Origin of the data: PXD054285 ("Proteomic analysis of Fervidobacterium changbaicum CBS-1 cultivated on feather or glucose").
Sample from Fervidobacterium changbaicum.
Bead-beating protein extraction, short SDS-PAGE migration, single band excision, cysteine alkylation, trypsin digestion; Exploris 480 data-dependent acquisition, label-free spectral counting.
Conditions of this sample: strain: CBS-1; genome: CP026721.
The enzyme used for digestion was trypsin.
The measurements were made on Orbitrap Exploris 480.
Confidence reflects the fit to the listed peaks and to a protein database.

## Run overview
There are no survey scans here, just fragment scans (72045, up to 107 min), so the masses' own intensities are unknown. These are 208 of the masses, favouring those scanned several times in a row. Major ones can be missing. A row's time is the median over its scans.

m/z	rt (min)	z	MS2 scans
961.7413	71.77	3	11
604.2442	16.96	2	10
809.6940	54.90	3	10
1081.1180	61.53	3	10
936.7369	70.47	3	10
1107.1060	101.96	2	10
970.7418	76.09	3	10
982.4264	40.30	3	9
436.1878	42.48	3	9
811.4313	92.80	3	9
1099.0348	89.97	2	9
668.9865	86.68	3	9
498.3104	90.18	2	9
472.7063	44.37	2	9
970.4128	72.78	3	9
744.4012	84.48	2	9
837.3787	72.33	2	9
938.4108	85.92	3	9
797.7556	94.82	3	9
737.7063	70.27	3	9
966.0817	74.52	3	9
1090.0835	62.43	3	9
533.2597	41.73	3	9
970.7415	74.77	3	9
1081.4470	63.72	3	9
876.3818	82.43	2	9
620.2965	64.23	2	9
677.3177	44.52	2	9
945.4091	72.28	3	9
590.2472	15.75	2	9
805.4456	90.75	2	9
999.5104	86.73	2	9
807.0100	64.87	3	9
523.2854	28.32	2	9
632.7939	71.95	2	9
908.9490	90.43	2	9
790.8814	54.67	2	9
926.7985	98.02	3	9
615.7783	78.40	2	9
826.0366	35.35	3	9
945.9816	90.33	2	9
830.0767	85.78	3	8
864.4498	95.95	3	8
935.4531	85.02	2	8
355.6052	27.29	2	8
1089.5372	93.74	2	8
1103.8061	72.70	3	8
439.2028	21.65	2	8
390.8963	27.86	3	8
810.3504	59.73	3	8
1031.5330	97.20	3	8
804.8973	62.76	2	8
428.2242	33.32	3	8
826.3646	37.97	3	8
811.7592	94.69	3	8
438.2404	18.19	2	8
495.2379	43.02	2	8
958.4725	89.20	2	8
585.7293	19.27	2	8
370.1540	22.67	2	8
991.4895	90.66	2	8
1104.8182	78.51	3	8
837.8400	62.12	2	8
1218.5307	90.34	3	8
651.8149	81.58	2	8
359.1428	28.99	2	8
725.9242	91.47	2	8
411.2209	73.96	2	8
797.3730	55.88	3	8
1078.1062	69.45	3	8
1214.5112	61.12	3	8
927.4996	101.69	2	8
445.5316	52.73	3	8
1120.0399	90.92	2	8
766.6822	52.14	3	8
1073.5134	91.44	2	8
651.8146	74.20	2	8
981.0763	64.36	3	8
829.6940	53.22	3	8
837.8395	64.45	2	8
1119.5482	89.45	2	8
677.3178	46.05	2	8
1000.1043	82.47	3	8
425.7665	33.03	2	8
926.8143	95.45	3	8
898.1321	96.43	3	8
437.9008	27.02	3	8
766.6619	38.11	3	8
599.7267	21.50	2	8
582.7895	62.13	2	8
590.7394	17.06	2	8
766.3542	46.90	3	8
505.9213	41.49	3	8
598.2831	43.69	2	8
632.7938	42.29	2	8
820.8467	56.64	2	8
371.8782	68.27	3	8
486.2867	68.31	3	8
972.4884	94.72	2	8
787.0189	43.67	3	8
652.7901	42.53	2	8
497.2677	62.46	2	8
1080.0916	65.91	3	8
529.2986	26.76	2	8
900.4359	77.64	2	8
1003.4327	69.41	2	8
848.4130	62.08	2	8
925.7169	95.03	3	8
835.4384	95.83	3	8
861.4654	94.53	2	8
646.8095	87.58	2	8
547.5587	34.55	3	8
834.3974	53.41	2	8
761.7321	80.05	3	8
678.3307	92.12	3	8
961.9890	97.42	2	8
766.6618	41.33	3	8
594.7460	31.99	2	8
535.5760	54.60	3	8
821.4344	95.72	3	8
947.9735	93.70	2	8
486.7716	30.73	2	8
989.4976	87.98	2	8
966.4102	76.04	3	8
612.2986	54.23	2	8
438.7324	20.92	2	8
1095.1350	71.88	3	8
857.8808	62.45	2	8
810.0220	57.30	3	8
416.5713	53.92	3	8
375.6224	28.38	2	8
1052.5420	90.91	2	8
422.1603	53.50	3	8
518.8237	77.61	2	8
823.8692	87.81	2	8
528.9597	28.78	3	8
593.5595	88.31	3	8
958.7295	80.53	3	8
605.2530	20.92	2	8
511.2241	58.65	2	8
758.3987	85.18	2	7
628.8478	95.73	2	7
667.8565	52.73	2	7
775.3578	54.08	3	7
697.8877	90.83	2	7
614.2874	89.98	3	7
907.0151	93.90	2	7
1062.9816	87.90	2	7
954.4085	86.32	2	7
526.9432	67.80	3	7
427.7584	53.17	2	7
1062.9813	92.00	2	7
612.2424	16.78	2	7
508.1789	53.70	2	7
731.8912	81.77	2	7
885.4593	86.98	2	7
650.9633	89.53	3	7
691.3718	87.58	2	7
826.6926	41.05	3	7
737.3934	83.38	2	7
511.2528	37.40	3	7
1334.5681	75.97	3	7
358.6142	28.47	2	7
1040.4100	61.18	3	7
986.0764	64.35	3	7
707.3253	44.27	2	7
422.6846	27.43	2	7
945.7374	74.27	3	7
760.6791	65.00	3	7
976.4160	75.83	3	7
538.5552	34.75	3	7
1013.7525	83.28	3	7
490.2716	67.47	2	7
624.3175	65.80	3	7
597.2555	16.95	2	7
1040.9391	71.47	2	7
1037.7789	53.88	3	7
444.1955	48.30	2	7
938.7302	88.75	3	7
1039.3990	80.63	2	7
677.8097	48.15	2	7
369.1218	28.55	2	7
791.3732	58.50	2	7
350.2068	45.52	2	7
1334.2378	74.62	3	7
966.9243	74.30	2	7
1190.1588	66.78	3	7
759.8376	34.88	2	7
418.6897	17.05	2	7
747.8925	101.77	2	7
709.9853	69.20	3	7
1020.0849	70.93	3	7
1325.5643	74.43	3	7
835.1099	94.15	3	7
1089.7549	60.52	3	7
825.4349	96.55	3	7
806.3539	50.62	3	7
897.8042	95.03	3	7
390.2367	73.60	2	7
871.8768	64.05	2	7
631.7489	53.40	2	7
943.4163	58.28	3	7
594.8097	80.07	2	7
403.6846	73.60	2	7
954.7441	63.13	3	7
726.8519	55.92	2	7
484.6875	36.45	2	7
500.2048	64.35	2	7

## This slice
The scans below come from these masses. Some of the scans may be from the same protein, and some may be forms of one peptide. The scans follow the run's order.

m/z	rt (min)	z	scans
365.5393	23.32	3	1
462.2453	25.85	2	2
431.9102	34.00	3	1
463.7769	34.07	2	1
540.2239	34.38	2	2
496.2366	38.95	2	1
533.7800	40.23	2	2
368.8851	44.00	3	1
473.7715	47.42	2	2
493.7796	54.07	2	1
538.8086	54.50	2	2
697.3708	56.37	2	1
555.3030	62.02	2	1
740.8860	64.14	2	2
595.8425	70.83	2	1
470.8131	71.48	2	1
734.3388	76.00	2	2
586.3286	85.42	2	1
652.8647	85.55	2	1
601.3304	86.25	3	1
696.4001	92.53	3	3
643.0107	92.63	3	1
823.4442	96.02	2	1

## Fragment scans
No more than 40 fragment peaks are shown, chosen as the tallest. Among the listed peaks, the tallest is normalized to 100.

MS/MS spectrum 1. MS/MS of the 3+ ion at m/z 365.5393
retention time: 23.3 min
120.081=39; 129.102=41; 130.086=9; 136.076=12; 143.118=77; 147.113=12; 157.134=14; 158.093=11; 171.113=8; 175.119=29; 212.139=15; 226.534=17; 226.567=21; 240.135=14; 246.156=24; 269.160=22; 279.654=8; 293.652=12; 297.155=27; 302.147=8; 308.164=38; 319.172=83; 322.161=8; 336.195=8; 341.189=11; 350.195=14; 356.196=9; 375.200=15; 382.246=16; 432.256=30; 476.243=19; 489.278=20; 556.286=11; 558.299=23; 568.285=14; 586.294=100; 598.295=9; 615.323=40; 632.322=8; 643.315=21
Marked peaks: nothing assigned
Leading candidate: no confident match

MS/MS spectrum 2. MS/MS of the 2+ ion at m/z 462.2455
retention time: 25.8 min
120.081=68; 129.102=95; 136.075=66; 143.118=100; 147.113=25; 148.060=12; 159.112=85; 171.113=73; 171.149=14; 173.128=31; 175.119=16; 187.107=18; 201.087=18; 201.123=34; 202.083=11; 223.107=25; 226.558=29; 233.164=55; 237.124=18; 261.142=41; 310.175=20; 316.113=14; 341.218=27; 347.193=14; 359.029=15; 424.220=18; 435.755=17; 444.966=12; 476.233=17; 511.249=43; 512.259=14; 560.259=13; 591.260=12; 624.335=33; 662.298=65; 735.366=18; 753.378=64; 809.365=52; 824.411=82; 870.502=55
Marked peaks: y1-H2O = 129.102; immonium Y = 136.075; a2 = 143.118; y1 = 147.113; b2 = 171.113; y2 = 310.175; y3 = 424.220; y4 = 511.249; y5 = 624.335; y6-H2O = 735.366; y6 = 753.378; y7 = 824.411
Leading candidate: VAELSNYK
P(correct): 99%
From: Pseudouridine-5'-phosphate glycosidase (psuG, A0ABX5QUV9)

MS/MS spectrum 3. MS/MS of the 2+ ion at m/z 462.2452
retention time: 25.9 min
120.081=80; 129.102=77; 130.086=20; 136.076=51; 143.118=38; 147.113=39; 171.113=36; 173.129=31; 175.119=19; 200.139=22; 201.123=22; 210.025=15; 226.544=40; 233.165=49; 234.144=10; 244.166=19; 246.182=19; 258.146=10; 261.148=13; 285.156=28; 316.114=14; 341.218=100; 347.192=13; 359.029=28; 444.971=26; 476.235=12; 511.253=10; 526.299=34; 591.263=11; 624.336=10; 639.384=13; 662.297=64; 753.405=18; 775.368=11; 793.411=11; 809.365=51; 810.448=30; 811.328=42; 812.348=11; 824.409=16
The same precursor as scan 2 and at about the same time. The peaks in common include scan 2's b2, y1, y4, y5 and y7.
Marked peaks: y1-H2O = 129.102; y1-NH3 = 130.086; immonium Y = 136.076; a2 = 143.118; y1 = 147.113; b2 = 171.113; y4 = 511.253; y5 = 624.336; y7 = 824.409
Leading candidate: VAELSNYK
P(correct): 98%
From: Pseudouridine-5'-phosphate glycosidase (psuG, A0ABX5QUV9)
Probable co-eluting peptide: LGNIANPPK/2 at m/z 462.27, with y2 = 244.166; b3 = 285.156; y3 = 341.218; y5 = 526.299; y6 = 639.384; y8 = 810.448

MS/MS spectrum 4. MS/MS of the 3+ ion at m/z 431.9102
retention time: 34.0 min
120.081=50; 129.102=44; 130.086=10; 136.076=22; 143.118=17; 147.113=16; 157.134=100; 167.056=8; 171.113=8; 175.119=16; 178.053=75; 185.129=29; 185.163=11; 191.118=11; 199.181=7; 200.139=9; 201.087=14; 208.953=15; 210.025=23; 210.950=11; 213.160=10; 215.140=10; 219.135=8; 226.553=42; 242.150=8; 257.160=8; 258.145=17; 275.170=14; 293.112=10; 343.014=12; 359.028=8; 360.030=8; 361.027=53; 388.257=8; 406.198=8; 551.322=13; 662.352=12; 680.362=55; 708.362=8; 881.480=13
Marked peaks: y1-H2O = 129.102; y1-NH3 = 130.086; immonium Y = 136.076; a2 = 143.118; y1 = 147.113; b2 = 171.113; y7 = 881.480
Leading candidate: VAELSNYRTLK
P(correct): 55%
Other candidates: VAELSNYKTLR, 5%
The evidence is split between these peptides.

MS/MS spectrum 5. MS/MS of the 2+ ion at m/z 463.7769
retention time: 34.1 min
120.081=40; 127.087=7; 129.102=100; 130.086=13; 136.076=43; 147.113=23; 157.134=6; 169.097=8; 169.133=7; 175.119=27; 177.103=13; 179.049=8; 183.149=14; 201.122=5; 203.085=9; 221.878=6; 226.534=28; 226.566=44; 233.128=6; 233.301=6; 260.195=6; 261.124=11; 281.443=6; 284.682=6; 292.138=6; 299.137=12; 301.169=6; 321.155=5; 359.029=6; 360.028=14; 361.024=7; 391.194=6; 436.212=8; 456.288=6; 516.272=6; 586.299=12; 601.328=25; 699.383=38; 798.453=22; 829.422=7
Marked peaks: immonium F = 120.081; immonium Y = 136.076; y1 = 175.119; y2-NH3 = 321.155; y4 = 586.299; y5 = 699.383; y6 = 798.453
Leading candidate: KVLTFYR
P(correct): 98%
From: Lytic transglycosylase domain-containing protein (CBS1_03940, A0ABX5QR73)

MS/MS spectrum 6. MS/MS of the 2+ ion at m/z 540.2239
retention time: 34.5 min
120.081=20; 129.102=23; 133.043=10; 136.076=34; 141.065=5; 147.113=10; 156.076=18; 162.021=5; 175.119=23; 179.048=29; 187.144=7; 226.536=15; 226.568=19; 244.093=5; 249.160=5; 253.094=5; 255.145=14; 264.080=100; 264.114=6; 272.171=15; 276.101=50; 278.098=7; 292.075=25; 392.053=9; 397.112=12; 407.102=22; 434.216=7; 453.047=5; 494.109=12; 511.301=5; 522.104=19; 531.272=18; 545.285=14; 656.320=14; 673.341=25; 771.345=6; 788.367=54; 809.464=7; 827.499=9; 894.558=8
Marked peaks: nothing assigned
Leading candidate: unknown

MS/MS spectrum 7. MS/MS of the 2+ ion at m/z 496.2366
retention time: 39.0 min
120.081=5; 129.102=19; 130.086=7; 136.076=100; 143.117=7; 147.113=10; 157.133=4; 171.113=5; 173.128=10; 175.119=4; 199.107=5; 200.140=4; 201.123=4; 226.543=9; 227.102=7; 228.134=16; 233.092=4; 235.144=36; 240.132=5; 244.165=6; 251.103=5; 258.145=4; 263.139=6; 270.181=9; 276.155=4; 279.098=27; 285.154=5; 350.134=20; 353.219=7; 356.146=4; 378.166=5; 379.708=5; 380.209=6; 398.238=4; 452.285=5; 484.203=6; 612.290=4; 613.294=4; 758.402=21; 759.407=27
Marked peaks: nothing assigned
Leading candidate: unassigned

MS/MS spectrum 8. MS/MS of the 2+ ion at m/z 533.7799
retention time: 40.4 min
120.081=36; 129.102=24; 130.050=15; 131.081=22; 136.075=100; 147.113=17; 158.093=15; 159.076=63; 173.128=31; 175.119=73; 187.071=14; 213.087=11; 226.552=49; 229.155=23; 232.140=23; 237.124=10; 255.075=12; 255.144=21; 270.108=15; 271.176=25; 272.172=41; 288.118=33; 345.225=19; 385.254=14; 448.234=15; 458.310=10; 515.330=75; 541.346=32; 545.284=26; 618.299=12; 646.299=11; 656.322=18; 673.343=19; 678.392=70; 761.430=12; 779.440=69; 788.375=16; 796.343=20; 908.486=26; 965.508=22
Marked peaks: a2 = 131.081; immonium Y = 136.075; y1-NH3 = 158.093; b2 = 159.076; y1 = 175.119; GE internal = 187.071; b3-H2O = 270.108; b3 = 288.118; y3 = 345.225; y4 = 458.310; y5 = 515.330; y6 = 678.392; y7-H2O = 761.430; y7 = 779.440; y8 = 908.486; y9 = 965.508
Leading candidate: TGETYGIAVR
P(correct): 99%
From: Basic amino acid ABC transporter substrate-binding protein (CBS1_03555, A0ABX5QR36)

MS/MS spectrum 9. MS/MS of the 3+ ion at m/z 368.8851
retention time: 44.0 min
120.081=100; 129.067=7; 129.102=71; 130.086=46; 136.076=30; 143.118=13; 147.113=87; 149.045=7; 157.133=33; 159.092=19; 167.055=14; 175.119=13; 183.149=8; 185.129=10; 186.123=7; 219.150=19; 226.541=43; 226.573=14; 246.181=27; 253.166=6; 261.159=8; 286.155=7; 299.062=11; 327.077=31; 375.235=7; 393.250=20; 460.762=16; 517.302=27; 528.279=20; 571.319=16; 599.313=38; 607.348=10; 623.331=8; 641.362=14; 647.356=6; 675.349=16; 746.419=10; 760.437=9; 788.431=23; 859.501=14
Marked peaks: immonium F = 120.081; y1-H2O = 129.102; y1-NH3 = 130.086; y1 = 147.113; a2 = 157.133; b2 = 185.129; y2 = 246.181; LF internal = 261.159; y3 = 393.250; y7++ = 460.762; y8++ = 517.302; LREE internal = 528.279; a5 = 571.319; b5 = 599.313; y6-H2O = 746.419
Leading candidate: ALREELFVK
P(correct): 60%
Other candidates: AIREELFVK, 35%
I/L variants: identical fragment masses.
From: Glucose-1-phosphate adenylyltransferase subunit GlgD (glgD, A0AAE6CEA2)

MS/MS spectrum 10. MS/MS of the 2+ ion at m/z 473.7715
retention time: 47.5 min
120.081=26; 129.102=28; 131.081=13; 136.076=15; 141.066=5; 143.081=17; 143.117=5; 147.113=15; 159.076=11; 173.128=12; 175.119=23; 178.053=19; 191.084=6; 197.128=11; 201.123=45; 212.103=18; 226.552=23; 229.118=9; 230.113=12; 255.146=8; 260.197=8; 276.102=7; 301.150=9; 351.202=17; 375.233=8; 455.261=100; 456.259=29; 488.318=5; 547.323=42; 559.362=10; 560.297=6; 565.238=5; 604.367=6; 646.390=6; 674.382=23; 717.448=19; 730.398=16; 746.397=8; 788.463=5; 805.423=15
Marked peaks: immonium F = 120.081; y1-H2O = 129.102; a2 = 131.081; b2-H2O = 141.066; y1 = 147.113; b2 = 159.076; b3-H2O = 212.103; b3 = 230.113; b4 = 301.150; y3 = 351.202; y5 = 547.323; y6 = 646.390; y8 = 788.463
Leading candidate: ASAAVPVFGK
P(correct): 99%
From: Glucose-1-phosphate adenylyltransferase subunit GlgD (glgD, A0AAE6CEA2)
Probable co-eluting peptide: AAMDAIISR/2 at m/z 474.25, with b2 = 143.081; y1 = 175.119; y3 = 375.233; y4 = 488.318; y6 = 674.382; y7 = 805.423

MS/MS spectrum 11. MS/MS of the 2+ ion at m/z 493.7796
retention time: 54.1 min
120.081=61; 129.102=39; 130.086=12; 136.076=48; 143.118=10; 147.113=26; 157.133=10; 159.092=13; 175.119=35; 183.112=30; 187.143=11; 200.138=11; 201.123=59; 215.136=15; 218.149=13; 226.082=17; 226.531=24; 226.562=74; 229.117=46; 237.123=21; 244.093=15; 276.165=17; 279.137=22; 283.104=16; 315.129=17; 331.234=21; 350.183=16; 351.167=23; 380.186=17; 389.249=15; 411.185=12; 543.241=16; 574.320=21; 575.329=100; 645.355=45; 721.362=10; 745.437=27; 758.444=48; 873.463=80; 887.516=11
Marked peaks: y1-H2O = 129.102; y1-NH3 = 130.086; y1 = 147.113; y2-H2O = 200.138; a2 = 201.123; y2 = 218.149; b2 = 229.117; ANE internal = 315.129; y3 = 331.234; y5 = 574.320; y6 = 645.355; y7 = 758.444; y8 = 873.463
Leading candidate: IDIANELAK
P(correct): 99%
From: Basic amino acid ABC transporter substrate-binding protein (CBS1_03555, A0ABX5QR36)

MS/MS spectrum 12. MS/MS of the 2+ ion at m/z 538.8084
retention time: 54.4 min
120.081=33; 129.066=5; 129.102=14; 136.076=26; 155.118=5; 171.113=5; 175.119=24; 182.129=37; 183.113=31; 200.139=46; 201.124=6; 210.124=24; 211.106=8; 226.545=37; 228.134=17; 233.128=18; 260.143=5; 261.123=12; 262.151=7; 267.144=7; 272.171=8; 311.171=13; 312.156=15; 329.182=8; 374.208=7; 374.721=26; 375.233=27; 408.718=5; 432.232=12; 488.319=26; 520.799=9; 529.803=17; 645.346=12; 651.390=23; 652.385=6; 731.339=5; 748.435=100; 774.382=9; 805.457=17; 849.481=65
Marked peaks: immonium Y = 136.076; y1 = 175.119; VT-H2O internal = 183.113; a2 = 200.139; VT internal = 201.124; b2-H2O = 210.124; b2-NH3 = 211.106; b2 = 228.134; PY-CO internal = 233.128; PY internal = 261.123; y2 = 262.151; b3-H2O = 311.171; b3-NH3 = 312.156; b3 = 329.182; PYI internal = 374.208; y6++ = 374.721; y3 = 375.233; y4 = 488.319; prec-H2O++ = 529.803; y6 = 748.435; y7 = 849.481
Leading candidate: QVTPYILSR
P(correct): 99%
From: Pseudouridine-5'-phosphate glycosidase (psuG, A0ABX5QUV9)

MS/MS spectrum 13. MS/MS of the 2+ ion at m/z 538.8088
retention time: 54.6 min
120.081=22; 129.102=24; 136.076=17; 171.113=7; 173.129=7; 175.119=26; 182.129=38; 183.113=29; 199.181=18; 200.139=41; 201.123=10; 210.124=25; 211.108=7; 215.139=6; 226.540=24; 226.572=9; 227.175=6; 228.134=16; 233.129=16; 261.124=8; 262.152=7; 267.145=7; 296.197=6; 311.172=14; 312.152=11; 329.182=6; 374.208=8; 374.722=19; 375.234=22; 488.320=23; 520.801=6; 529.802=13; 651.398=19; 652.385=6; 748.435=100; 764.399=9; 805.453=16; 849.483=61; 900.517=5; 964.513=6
The same precursor as scan 12 and at about the same time. The peaks in common include that scan's b3, y1, y2, y3, y4, y6, y6++ and y7.
Marked peaks: immonium Y = 136.076; VT-CO internal = 173.129; y1 = 175.119; VT-H2O internal = 183.113; IL-CO internal = 199.181; a2 = 200.139; VT internal = 201.123; b2-H2O = 210.124; b2-NH3 = 211.108; IL internal = 227.175; b2 = 228.134; PY-CO internal = 233.129; PY internal = 261.124; y2 = 262.152; b3-H2O = 311.172; b3-NH3 = 312.152; b3 = 329.182; PYI internal = 374.208; y6++ = 374.722; y3 = 375.234; y4 = 488.320; prec-H2O++ = 529.802; y6 = 748.435; y7 = 849.483
Leading candidate: QVTPYILSR
P(correct): 99%
From: Pseudouridine-5'-phosphate glycosidase (psuG, A0ABX5QUV9)

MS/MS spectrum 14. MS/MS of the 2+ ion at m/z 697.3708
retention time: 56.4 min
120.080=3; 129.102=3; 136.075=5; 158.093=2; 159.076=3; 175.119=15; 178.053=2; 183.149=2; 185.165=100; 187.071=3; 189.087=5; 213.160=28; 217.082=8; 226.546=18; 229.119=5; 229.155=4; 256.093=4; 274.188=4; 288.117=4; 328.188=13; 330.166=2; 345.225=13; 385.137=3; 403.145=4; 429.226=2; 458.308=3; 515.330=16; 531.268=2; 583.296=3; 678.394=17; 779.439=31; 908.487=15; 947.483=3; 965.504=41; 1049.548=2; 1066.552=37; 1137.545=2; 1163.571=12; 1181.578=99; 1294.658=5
Against scan 8, the neutral mass is about 327.18 Da heavier. Recurring here: that scan's y1, y3, y4, y5, y6, y7, y8 and y9.
Marked peaks: immonium Y = 136.075; y1-NH3 = 158.093; TG internal = 159.076; y1 = 175.119; a2 = 185.165; GE internal = 187.071; DT-CO internal = 189.087; b2 = 213.160; DT internal = 217.082; ID internal = 229.119; y2 = 274.188; TGE internal = 288.117; b3 = 328.188; IDT internal = 330.166; y3 = 345.225; DTGE internal = 403.145; y4 = 458.308; y5 = 515.330; y6 = 678.394; y7 = 779.439; y8 = 908.487; y9 = 965.504; y10 = 1066.552; y11-H2O = 1163.571; y11 = 1181.578; y12 = 1294.658
Leading candidate: VIDTGETYGIAVR
P(correct): 99%
From: Basic amino acid ABC transporter substrate-binding protein (CBS1_03555, A0ABX5QR36)

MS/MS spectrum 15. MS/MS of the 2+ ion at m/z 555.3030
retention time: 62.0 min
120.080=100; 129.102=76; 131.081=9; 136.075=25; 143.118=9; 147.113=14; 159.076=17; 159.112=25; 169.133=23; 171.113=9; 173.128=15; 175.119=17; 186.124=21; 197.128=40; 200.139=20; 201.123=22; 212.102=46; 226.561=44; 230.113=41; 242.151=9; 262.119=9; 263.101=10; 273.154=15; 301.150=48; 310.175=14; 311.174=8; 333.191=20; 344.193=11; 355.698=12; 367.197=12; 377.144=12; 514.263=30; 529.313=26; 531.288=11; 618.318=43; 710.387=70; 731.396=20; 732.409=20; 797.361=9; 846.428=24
Relative to scan 10, the neutral mass is about 163.06 Da heavier. Recurring here: that scan's b2, b3 and b4. Shifted by that mass: scan 10's y1 to 310.175 (y2 here), y3 to 514.263 (y4 here), y5 to 710.387 (y6 here).
Marked peaks: immonium F = 120.080; a2 = 131.081; immonium Y = 136.075; AV-CO internal = 143.118; b2 = 159.076; VP-CO internal = 169.133; AV internal = 171.113; GK internal = 186.124; VP internal = 197.128; b3-H2O = 212.102; b3 = 230.113; AAV internal = 242.151; a4 = 273.154; b4 = 301.150; y2 = 310.175; FGK internal = 333.191; y6++ = 355.698; y3 = 367.197; y4 = 514.263; PVFGK internal = 529.313; y6 = 710.387
Leading candidate: ASAAVPVFGKY
P(correct): 99%
From: Glucose-1-phosphate adenylyltransferase subunit GlgD (glgD, A0AAE6CEA2)

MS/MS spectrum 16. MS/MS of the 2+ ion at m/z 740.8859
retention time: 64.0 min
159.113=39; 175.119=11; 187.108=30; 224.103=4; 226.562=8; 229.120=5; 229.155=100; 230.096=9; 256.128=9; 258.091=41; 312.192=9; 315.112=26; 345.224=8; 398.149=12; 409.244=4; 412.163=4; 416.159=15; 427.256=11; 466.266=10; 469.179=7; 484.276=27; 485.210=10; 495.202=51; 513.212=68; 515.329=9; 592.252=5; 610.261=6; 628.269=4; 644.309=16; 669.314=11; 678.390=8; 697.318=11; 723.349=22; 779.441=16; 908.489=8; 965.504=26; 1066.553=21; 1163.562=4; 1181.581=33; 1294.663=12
Relative to scan 14, this peptide measures about 87.03 Da heavier. The peaks in common include that scan's y5, y6, y7, y8, y9, y10, y11 and y12.
Marked peaks: a2 = 159.113; y1 = 175.119; b2 = 187.108; y3 = 345.224; y5 = 515.329; y6 = 678.390; y7 = 779.441; y8 = 908.489; y9 = 965.504; y10 = 1066.553; y11-H2O = 1163.562; y11 = 1181.581; y12 = 1294.663
Leading candidate: SVIDTGETYGIAVR
P(correct): 99%
From: Basic amino acid ABC transporter substrate-binding protein (CBS1_03555, A0ABX5QR36)

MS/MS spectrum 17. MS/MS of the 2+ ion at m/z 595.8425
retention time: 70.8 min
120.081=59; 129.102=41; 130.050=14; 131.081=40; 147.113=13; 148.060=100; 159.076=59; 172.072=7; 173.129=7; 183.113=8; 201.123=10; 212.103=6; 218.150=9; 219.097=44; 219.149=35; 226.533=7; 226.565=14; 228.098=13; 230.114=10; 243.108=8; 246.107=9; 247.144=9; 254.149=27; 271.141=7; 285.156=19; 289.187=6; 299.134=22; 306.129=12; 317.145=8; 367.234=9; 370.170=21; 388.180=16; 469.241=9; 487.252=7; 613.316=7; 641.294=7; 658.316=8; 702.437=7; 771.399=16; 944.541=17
Marked peaks: immonium F = 120.081; y1-H2O = 129.102; y1 = 147.113; a2 = 219.149; b2 = 247.144; y6 = 702.437; y8 = 944.541
Leading candidate: FVNQTLDILK
P(correct): 50%
From: Basic amino acid ABC transporter substrate-binding protein (CBS1_03555, A0ABX5QR36), if the peptide is right

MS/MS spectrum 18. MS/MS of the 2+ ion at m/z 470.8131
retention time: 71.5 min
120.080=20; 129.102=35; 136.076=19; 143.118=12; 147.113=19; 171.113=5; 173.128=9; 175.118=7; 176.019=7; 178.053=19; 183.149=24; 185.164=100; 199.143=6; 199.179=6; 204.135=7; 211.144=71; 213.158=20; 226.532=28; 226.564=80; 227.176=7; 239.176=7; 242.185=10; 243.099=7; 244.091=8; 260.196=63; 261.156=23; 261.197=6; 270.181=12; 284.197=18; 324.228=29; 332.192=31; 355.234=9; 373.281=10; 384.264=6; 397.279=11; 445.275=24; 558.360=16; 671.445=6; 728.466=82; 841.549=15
Marked peaks: y1-H2O = 129.102; LG-CO internal = 143.118; y1 = 147.113; LG internal = 171.113; a2 = 185.164; LI-CO internal = 199.179; y2 = 204.135; b2 = 213.158; LI internal = 227.176; a3 = 242.185; y3 = 261.156; b3 = 270.181; LGL internal = 284.197; y4 = 332.192; ILAG internal = 355.234; LGLI internal = 397.279; y5 = 445.275; y6 = 558.360; y7 = 671.445; y8 = 728.466; y9 = 841.549
Leading candidate: VLGLILAGGK
P(correct): 99%
From: Glucose-1-phosphate adenylyltransferase subunit GlgD (glgD, A0AAE6CEA2)

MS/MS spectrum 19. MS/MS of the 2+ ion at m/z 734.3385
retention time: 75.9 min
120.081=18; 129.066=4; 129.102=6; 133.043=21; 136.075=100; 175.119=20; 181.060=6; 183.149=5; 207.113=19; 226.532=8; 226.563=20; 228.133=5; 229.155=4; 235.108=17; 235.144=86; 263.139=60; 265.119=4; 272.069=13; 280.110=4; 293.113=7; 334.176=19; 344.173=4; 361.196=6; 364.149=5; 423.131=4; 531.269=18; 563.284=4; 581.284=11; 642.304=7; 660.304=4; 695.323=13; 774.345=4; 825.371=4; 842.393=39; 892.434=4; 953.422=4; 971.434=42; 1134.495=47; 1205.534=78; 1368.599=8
Marked peaks: immonium F = 120.081; immonium Y = 136.075; y1 = 175.119; YA-CO internal = 207.113; YA internal = 235.108; a2 = 235.144; b2 = 263.139; YE-CO internal = 265.119; YE internal = 293.113; b3 = 334.176; y2-NH3 = 344.173; y2 = 361.196; AYE internal = 364.149; y4 = 581.284; y5 = 695.323; y6-NH3 = 825.371; y6 = 842.393; y7-H2O = 953.422; y7 = 971.434; y8 = 1134.495; y9 = 1205.534; y10 = 1368.599
Leading candidate: VYAYEFNGYWR
P(correct): 99%
From: Glucose-1-phosphate adenylyltransferase subunit GlgD (glgD, A0AAE6CEA2)

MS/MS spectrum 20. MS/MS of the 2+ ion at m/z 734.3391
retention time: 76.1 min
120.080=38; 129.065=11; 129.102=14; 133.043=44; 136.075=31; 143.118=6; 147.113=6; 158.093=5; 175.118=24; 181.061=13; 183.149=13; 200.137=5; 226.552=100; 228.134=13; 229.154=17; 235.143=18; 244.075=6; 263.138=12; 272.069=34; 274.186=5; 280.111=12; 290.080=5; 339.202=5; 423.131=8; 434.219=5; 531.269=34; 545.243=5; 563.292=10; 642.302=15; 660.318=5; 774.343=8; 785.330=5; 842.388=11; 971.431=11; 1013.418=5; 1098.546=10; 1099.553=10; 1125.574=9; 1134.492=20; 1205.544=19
Same precursor as scan 19 and at about the same time. The peaks in common include scan 19's b2, y1, y6, y7, y8 and y9.
Marked peaks: immonium F = 120.080; immonium Y = 136.075; y1-NH3 = 158.093; y1 = 175.118; a2 = 235.143; b2 = 263.138; y6 = 842.388; y7 = 971.431; y8 = 1134.492; y9 = 1205.544
Leading candidate: VYAYEFNGYWR
P(correct): 99%
From: Glucose-1-phosphate adenylyltransferase subunit GlgD (glgD, A0AAE6CEA2)

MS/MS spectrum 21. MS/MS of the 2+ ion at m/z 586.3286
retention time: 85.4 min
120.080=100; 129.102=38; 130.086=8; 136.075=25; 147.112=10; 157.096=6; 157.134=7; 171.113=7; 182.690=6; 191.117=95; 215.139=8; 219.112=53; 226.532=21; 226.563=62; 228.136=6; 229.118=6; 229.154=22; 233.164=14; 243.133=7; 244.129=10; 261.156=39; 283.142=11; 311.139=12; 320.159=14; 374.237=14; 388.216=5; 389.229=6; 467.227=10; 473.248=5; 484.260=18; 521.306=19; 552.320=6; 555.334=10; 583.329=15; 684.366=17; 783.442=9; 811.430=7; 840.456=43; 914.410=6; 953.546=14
Marked peaks: immonium F = 120.080; y1-H2O = 129.102; y1-NH3 = 130.086; immonium Y = 136.075; y1 = 147.112; GV internal = 157.096; LG internal = 171.113; a2 = 191.117; b2 = 219.112; y2-NH3 = 244.129; y2 = 261.156; YF-CO internal = 283.142; YF internal = 311.139; GVY internal = 320.159; y3 = 374.237; GVYF internal = 467.227; y4 = 521.306; y5 = 684.366; y6 = 783.442; y7 = 840.456; y8 = 953.546
Leading candidate: AFLGVYFINK
P(correct): 99%
From: Glucose-1-phosphate adenylyltransferase subunit GlgD (glgD, A0AAE6CEA2)

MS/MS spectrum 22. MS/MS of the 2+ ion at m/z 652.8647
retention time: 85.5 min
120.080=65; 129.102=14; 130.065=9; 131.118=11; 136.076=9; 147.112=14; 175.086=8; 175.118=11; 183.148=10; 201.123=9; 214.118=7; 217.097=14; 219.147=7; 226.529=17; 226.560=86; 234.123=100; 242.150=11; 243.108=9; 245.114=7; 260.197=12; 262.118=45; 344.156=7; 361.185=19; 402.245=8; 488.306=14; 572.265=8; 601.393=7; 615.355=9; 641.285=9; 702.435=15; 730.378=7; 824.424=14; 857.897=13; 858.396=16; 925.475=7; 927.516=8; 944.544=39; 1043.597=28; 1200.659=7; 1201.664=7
Marked peaks: immonium F = 120.080; y1-H2O = 129.102; y1 = 147.112; VN internal = 214.118; a2 = 234.123; NQ internal = 243.108; y2 = 260.197; b2 = 262.118; b3-NH3 = 344.156; b3 = 361.185; y4 = 488.306; y5 = 601.393; y6 = 702.435; y8-NH3 = 927.516; y8 = 944.544; y9 = 1043.597
Leading candidate: NFVNQTLDILK
P(correct): 99%
From: Basic amino acid ABC transporter substrate-binding protein (CBS1_03555, A0ABX5QR36)

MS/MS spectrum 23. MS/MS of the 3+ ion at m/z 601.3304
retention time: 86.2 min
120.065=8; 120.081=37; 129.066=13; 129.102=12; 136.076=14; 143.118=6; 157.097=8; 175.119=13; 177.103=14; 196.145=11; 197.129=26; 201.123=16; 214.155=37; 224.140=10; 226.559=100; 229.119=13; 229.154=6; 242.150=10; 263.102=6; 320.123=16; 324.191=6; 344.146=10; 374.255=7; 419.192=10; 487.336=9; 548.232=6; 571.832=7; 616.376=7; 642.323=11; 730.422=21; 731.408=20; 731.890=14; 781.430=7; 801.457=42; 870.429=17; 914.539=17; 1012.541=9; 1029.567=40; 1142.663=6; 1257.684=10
Marked peaks: immonium F = 120.081; VG-CO internal = 129.102; VG internal = 157.097; y1 = 175.119; DI-CO internal = 201.123; a2 = 214.155; b2-H2O = 224.140; DI internal = 229.119; b2 = 242.150; FD internal = 263.102; GFD internal = 320.123; b3-NH3 = 324.191; DID internal = 344.146; y3 = 374.255; VGFD internal = 419.192; y4 = 487.336; y10++ = 571.832; y5 = 616.376; b6-H2O = 642.323; y6 = 730.422; y7 = 801.457; b8-H2O = 870.429; y8 = 914.539; y9-NH3 = 1012.541; y9 = 1029.567; y10 = 1142.663; y11 = 1257.684
Leading candidate: QIVGFDIDIANELAKR
P(correct): 99%
From: Basic amino acid ABC transporter substrate-binding protein (CBS1_03555, A0ABX5QR36)

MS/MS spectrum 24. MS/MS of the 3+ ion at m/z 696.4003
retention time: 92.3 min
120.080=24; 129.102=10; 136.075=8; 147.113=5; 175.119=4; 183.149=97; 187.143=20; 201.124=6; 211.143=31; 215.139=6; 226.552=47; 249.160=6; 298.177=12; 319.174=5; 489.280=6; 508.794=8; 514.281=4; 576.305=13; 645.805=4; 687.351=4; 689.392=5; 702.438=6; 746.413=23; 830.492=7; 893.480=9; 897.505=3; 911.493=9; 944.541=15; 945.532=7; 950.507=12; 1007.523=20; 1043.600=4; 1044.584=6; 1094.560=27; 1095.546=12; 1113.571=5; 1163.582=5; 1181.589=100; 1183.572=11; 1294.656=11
Against scan 22, this peptide measures about 782.46 Da heavier. The peaks in common include that scan's y1, y6, y8 and y9. Shifted by that mass: that scan's b2 to 1044.584 (b9 here).
Marked peaks: immonium F = 120.080; y1-H2O = 129.102; y1 = 147.113; y3++ = 187.143; b9-NH3++ = 514.281; y6 = 702.438; y7 = 830.492; b8 = 897.505; y8 = 944.541; y9 = 1043.600; b9 = 1044.584
Leading candidate: KGNKELLNFVNQTLDILK
P(correct): 90%
From: Basic amino acid ABC transporter substrate-binding protein (CBS1_03555, A0ABX5QR36)

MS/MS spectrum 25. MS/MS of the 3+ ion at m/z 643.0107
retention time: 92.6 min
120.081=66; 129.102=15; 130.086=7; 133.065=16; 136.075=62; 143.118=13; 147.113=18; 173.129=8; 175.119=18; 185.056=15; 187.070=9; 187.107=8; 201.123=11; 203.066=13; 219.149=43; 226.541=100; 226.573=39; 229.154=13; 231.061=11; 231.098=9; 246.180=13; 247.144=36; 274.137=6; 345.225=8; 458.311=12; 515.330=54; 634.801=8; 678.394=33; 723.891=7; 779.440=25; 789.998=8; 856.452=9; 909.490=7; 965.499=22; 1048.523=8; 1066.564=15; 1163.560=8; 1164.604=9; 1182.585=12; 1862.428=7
Against scan 16, the neutral mass is about 446.25 Da heavier. The peaks in common include that scan's y1, y3, y5, y6, y7 and y9.
Marked peaks: immonium F = 120.081; immonium Y = 136.075; IS-CO internal = 173.129; y1 = 175.119; GE internal = 187.070; SV internal = 187.107; IS internal = 201.123; a2 = 219.149; ET internal = 231.098; b2 = 247.144; SSV internal = 274.137; y3 = 345.225; y4 = 458.311; y5 = 515.330; y6 = 678.394; y7 = 779.440; y9 = 965.499; y11-H2O = 1163.560
Leading candidate: FVISSVIDTGETYGIAVR
P(correct): 99%
From: Basic amino acid ABC transporter substrate-binding protein (CBS1_03555, A0ABX5QR36)

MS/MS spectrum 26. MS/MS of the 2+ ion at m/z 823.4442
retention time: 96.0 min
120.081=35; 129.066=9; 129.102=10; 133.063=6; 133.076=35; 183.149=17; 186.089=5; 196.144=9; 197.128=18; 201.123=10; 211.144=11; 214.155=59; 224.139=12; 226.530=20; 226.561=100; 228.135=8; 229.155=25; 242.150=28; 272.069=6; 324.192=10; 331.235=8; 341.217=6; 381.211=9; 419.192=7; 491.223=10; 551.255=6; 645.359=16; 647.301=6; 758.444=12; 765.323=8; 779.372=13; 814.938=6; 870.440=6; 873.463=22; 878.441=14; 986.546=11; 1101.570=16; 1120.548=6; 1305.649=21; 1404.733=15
Against scan 23, the neutral mass is about 156.10 Da lighter. Shared peaks include that scan's b2. Moved by the same mass: that scan's y4 to 331.235 (y3 here), y7 to 645.359 (y6 here), y8 to 758.444 (y7 here), y9 to 873.463 (y8 here), y10 to 986.546 (y9 here).
Marked peaks: immonium F = 120.081; y1-H2O = 129.102; y2-NH3 = 201.123; a2 = 214.155; b2-H2O = 224.139; b2 = 242.150; b3-NH3 = 324.192; y3 = 331.235; b3 = 341.217; b4-NH3 = 381.211; VGFD internal = 419.192; y6 = 645.359; y7 = 758.444; prec-NH3++ = 814.938; b8-H2O = 870.440; y8 = 873.463; y9 = 986.546; y10 = 1101.570; y12 = 1305.649; y13 = 1404.733
Leading candidate: QIVGFDIDIANELAK
P(correct): 99%
From: Basic amino acid ABC transporter substrate-binding protein (CBS1_03555, A0ABX5QR36)

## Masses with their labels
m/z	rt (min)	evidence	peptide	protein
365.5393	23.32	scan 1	unassigned	-
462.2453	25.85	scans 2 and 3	VAELSNYK	psuG
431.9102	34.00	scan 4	VAELSNYRTLK (uncertain)	-
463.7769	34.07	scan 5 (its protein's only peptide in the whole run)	KVLTFYR	Lytic transglycosylase domain-containing protein (A0ABX5QR73) (rests on one peptide)
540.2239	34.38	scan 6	unassigned	-
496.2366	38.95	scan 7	unassigned	-
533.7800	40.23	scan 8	TGETYGIAVR	Basic amino acid ABC transporter substrate-binding protein (A0ABX5QR36)
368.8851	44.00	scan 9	ALREELFVK (I or L uncertain)	glgD
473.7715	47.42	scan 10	ASAAVPVFGK	glgD
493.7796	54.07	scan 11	IDIANELAK	Basic amino acid ABC transporter substrate-binding protein (A0ABX5QR36)
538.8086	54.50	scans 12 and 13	QVTPYILSR	psuG
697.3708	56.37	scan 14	VIDTGETYGIAVR	Basic amino acid ABC transporter substrate-binding protein (A0ABX5QR36)
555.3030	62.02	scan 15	ASAAVPVFGKY	glgD
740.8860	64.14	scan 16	SVIDTGETYGIAVR	Basic amino acid ABC transporter substrate-binding protein (A0ABX5QR36)
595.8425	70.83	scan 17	FVNQTLDILK (uncertain)	Basic amino acid ABC transporter substrate-binding protein (A0ABX5QR36), if the peptide is right
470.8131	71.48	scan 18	VLGLILAGGK	glgD
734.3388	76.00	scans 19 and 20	VYAYEFNGYWR	glgD
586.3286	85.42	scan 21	AFLGVYFINK	glgD
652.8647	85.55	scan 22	NFVNQTLDILK	Basic amino acid ABC transporter substrate-binding protein (A0ABX5QR36)
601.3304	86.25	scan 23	QIVGFDIDIANELAKR	Basic amino acid ABC transporter substrate-binding protein (A0ABX5QR36)
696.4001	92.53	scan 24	KGNKELLNFVNQTLDILK	Basic amino acid ABC transporter substrate-binding protein (A0ABX5QR36)
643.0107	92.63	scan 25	FVISSVIDTGETYGIAVR	Basic amino acid ABC transporter substrate-binding protein (A0ABX5QR36)
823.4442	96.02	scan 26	QIVGFDIDIANELAK	Basic amino acid ABC transporter substrate-binding protein (A0ABX5QR36)

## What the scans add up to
- Scans 2, 3, 12 and 13: 2 peptides of Pseudouridine-5'-phosphate glycosidase (psuG, A0ABX5QUV9). These scans cover residues 256-272 of its 302 residues.
- Scans 8, 11, 14, 16, 22, 23, 24, 25 and 26: 9 peptides of Basic amino acid ABC transporter substrate-binding protein (CBS1_03555, A0ABX5QR36). These scans cover residues 53-68 and 201-236 of its 250 residues. Scan 17 may belong here too.
- Scans 9, 10, 15, 18, 19, 20 and 21: 6 peptides of Glucose-1-phosphate adenylyltransferase subunit GlgD (glgD, A0AAE6CEA2). These scans cover residues 3-12, 24-34, 188-197, 229-239 and 260-268 of its 371 residues.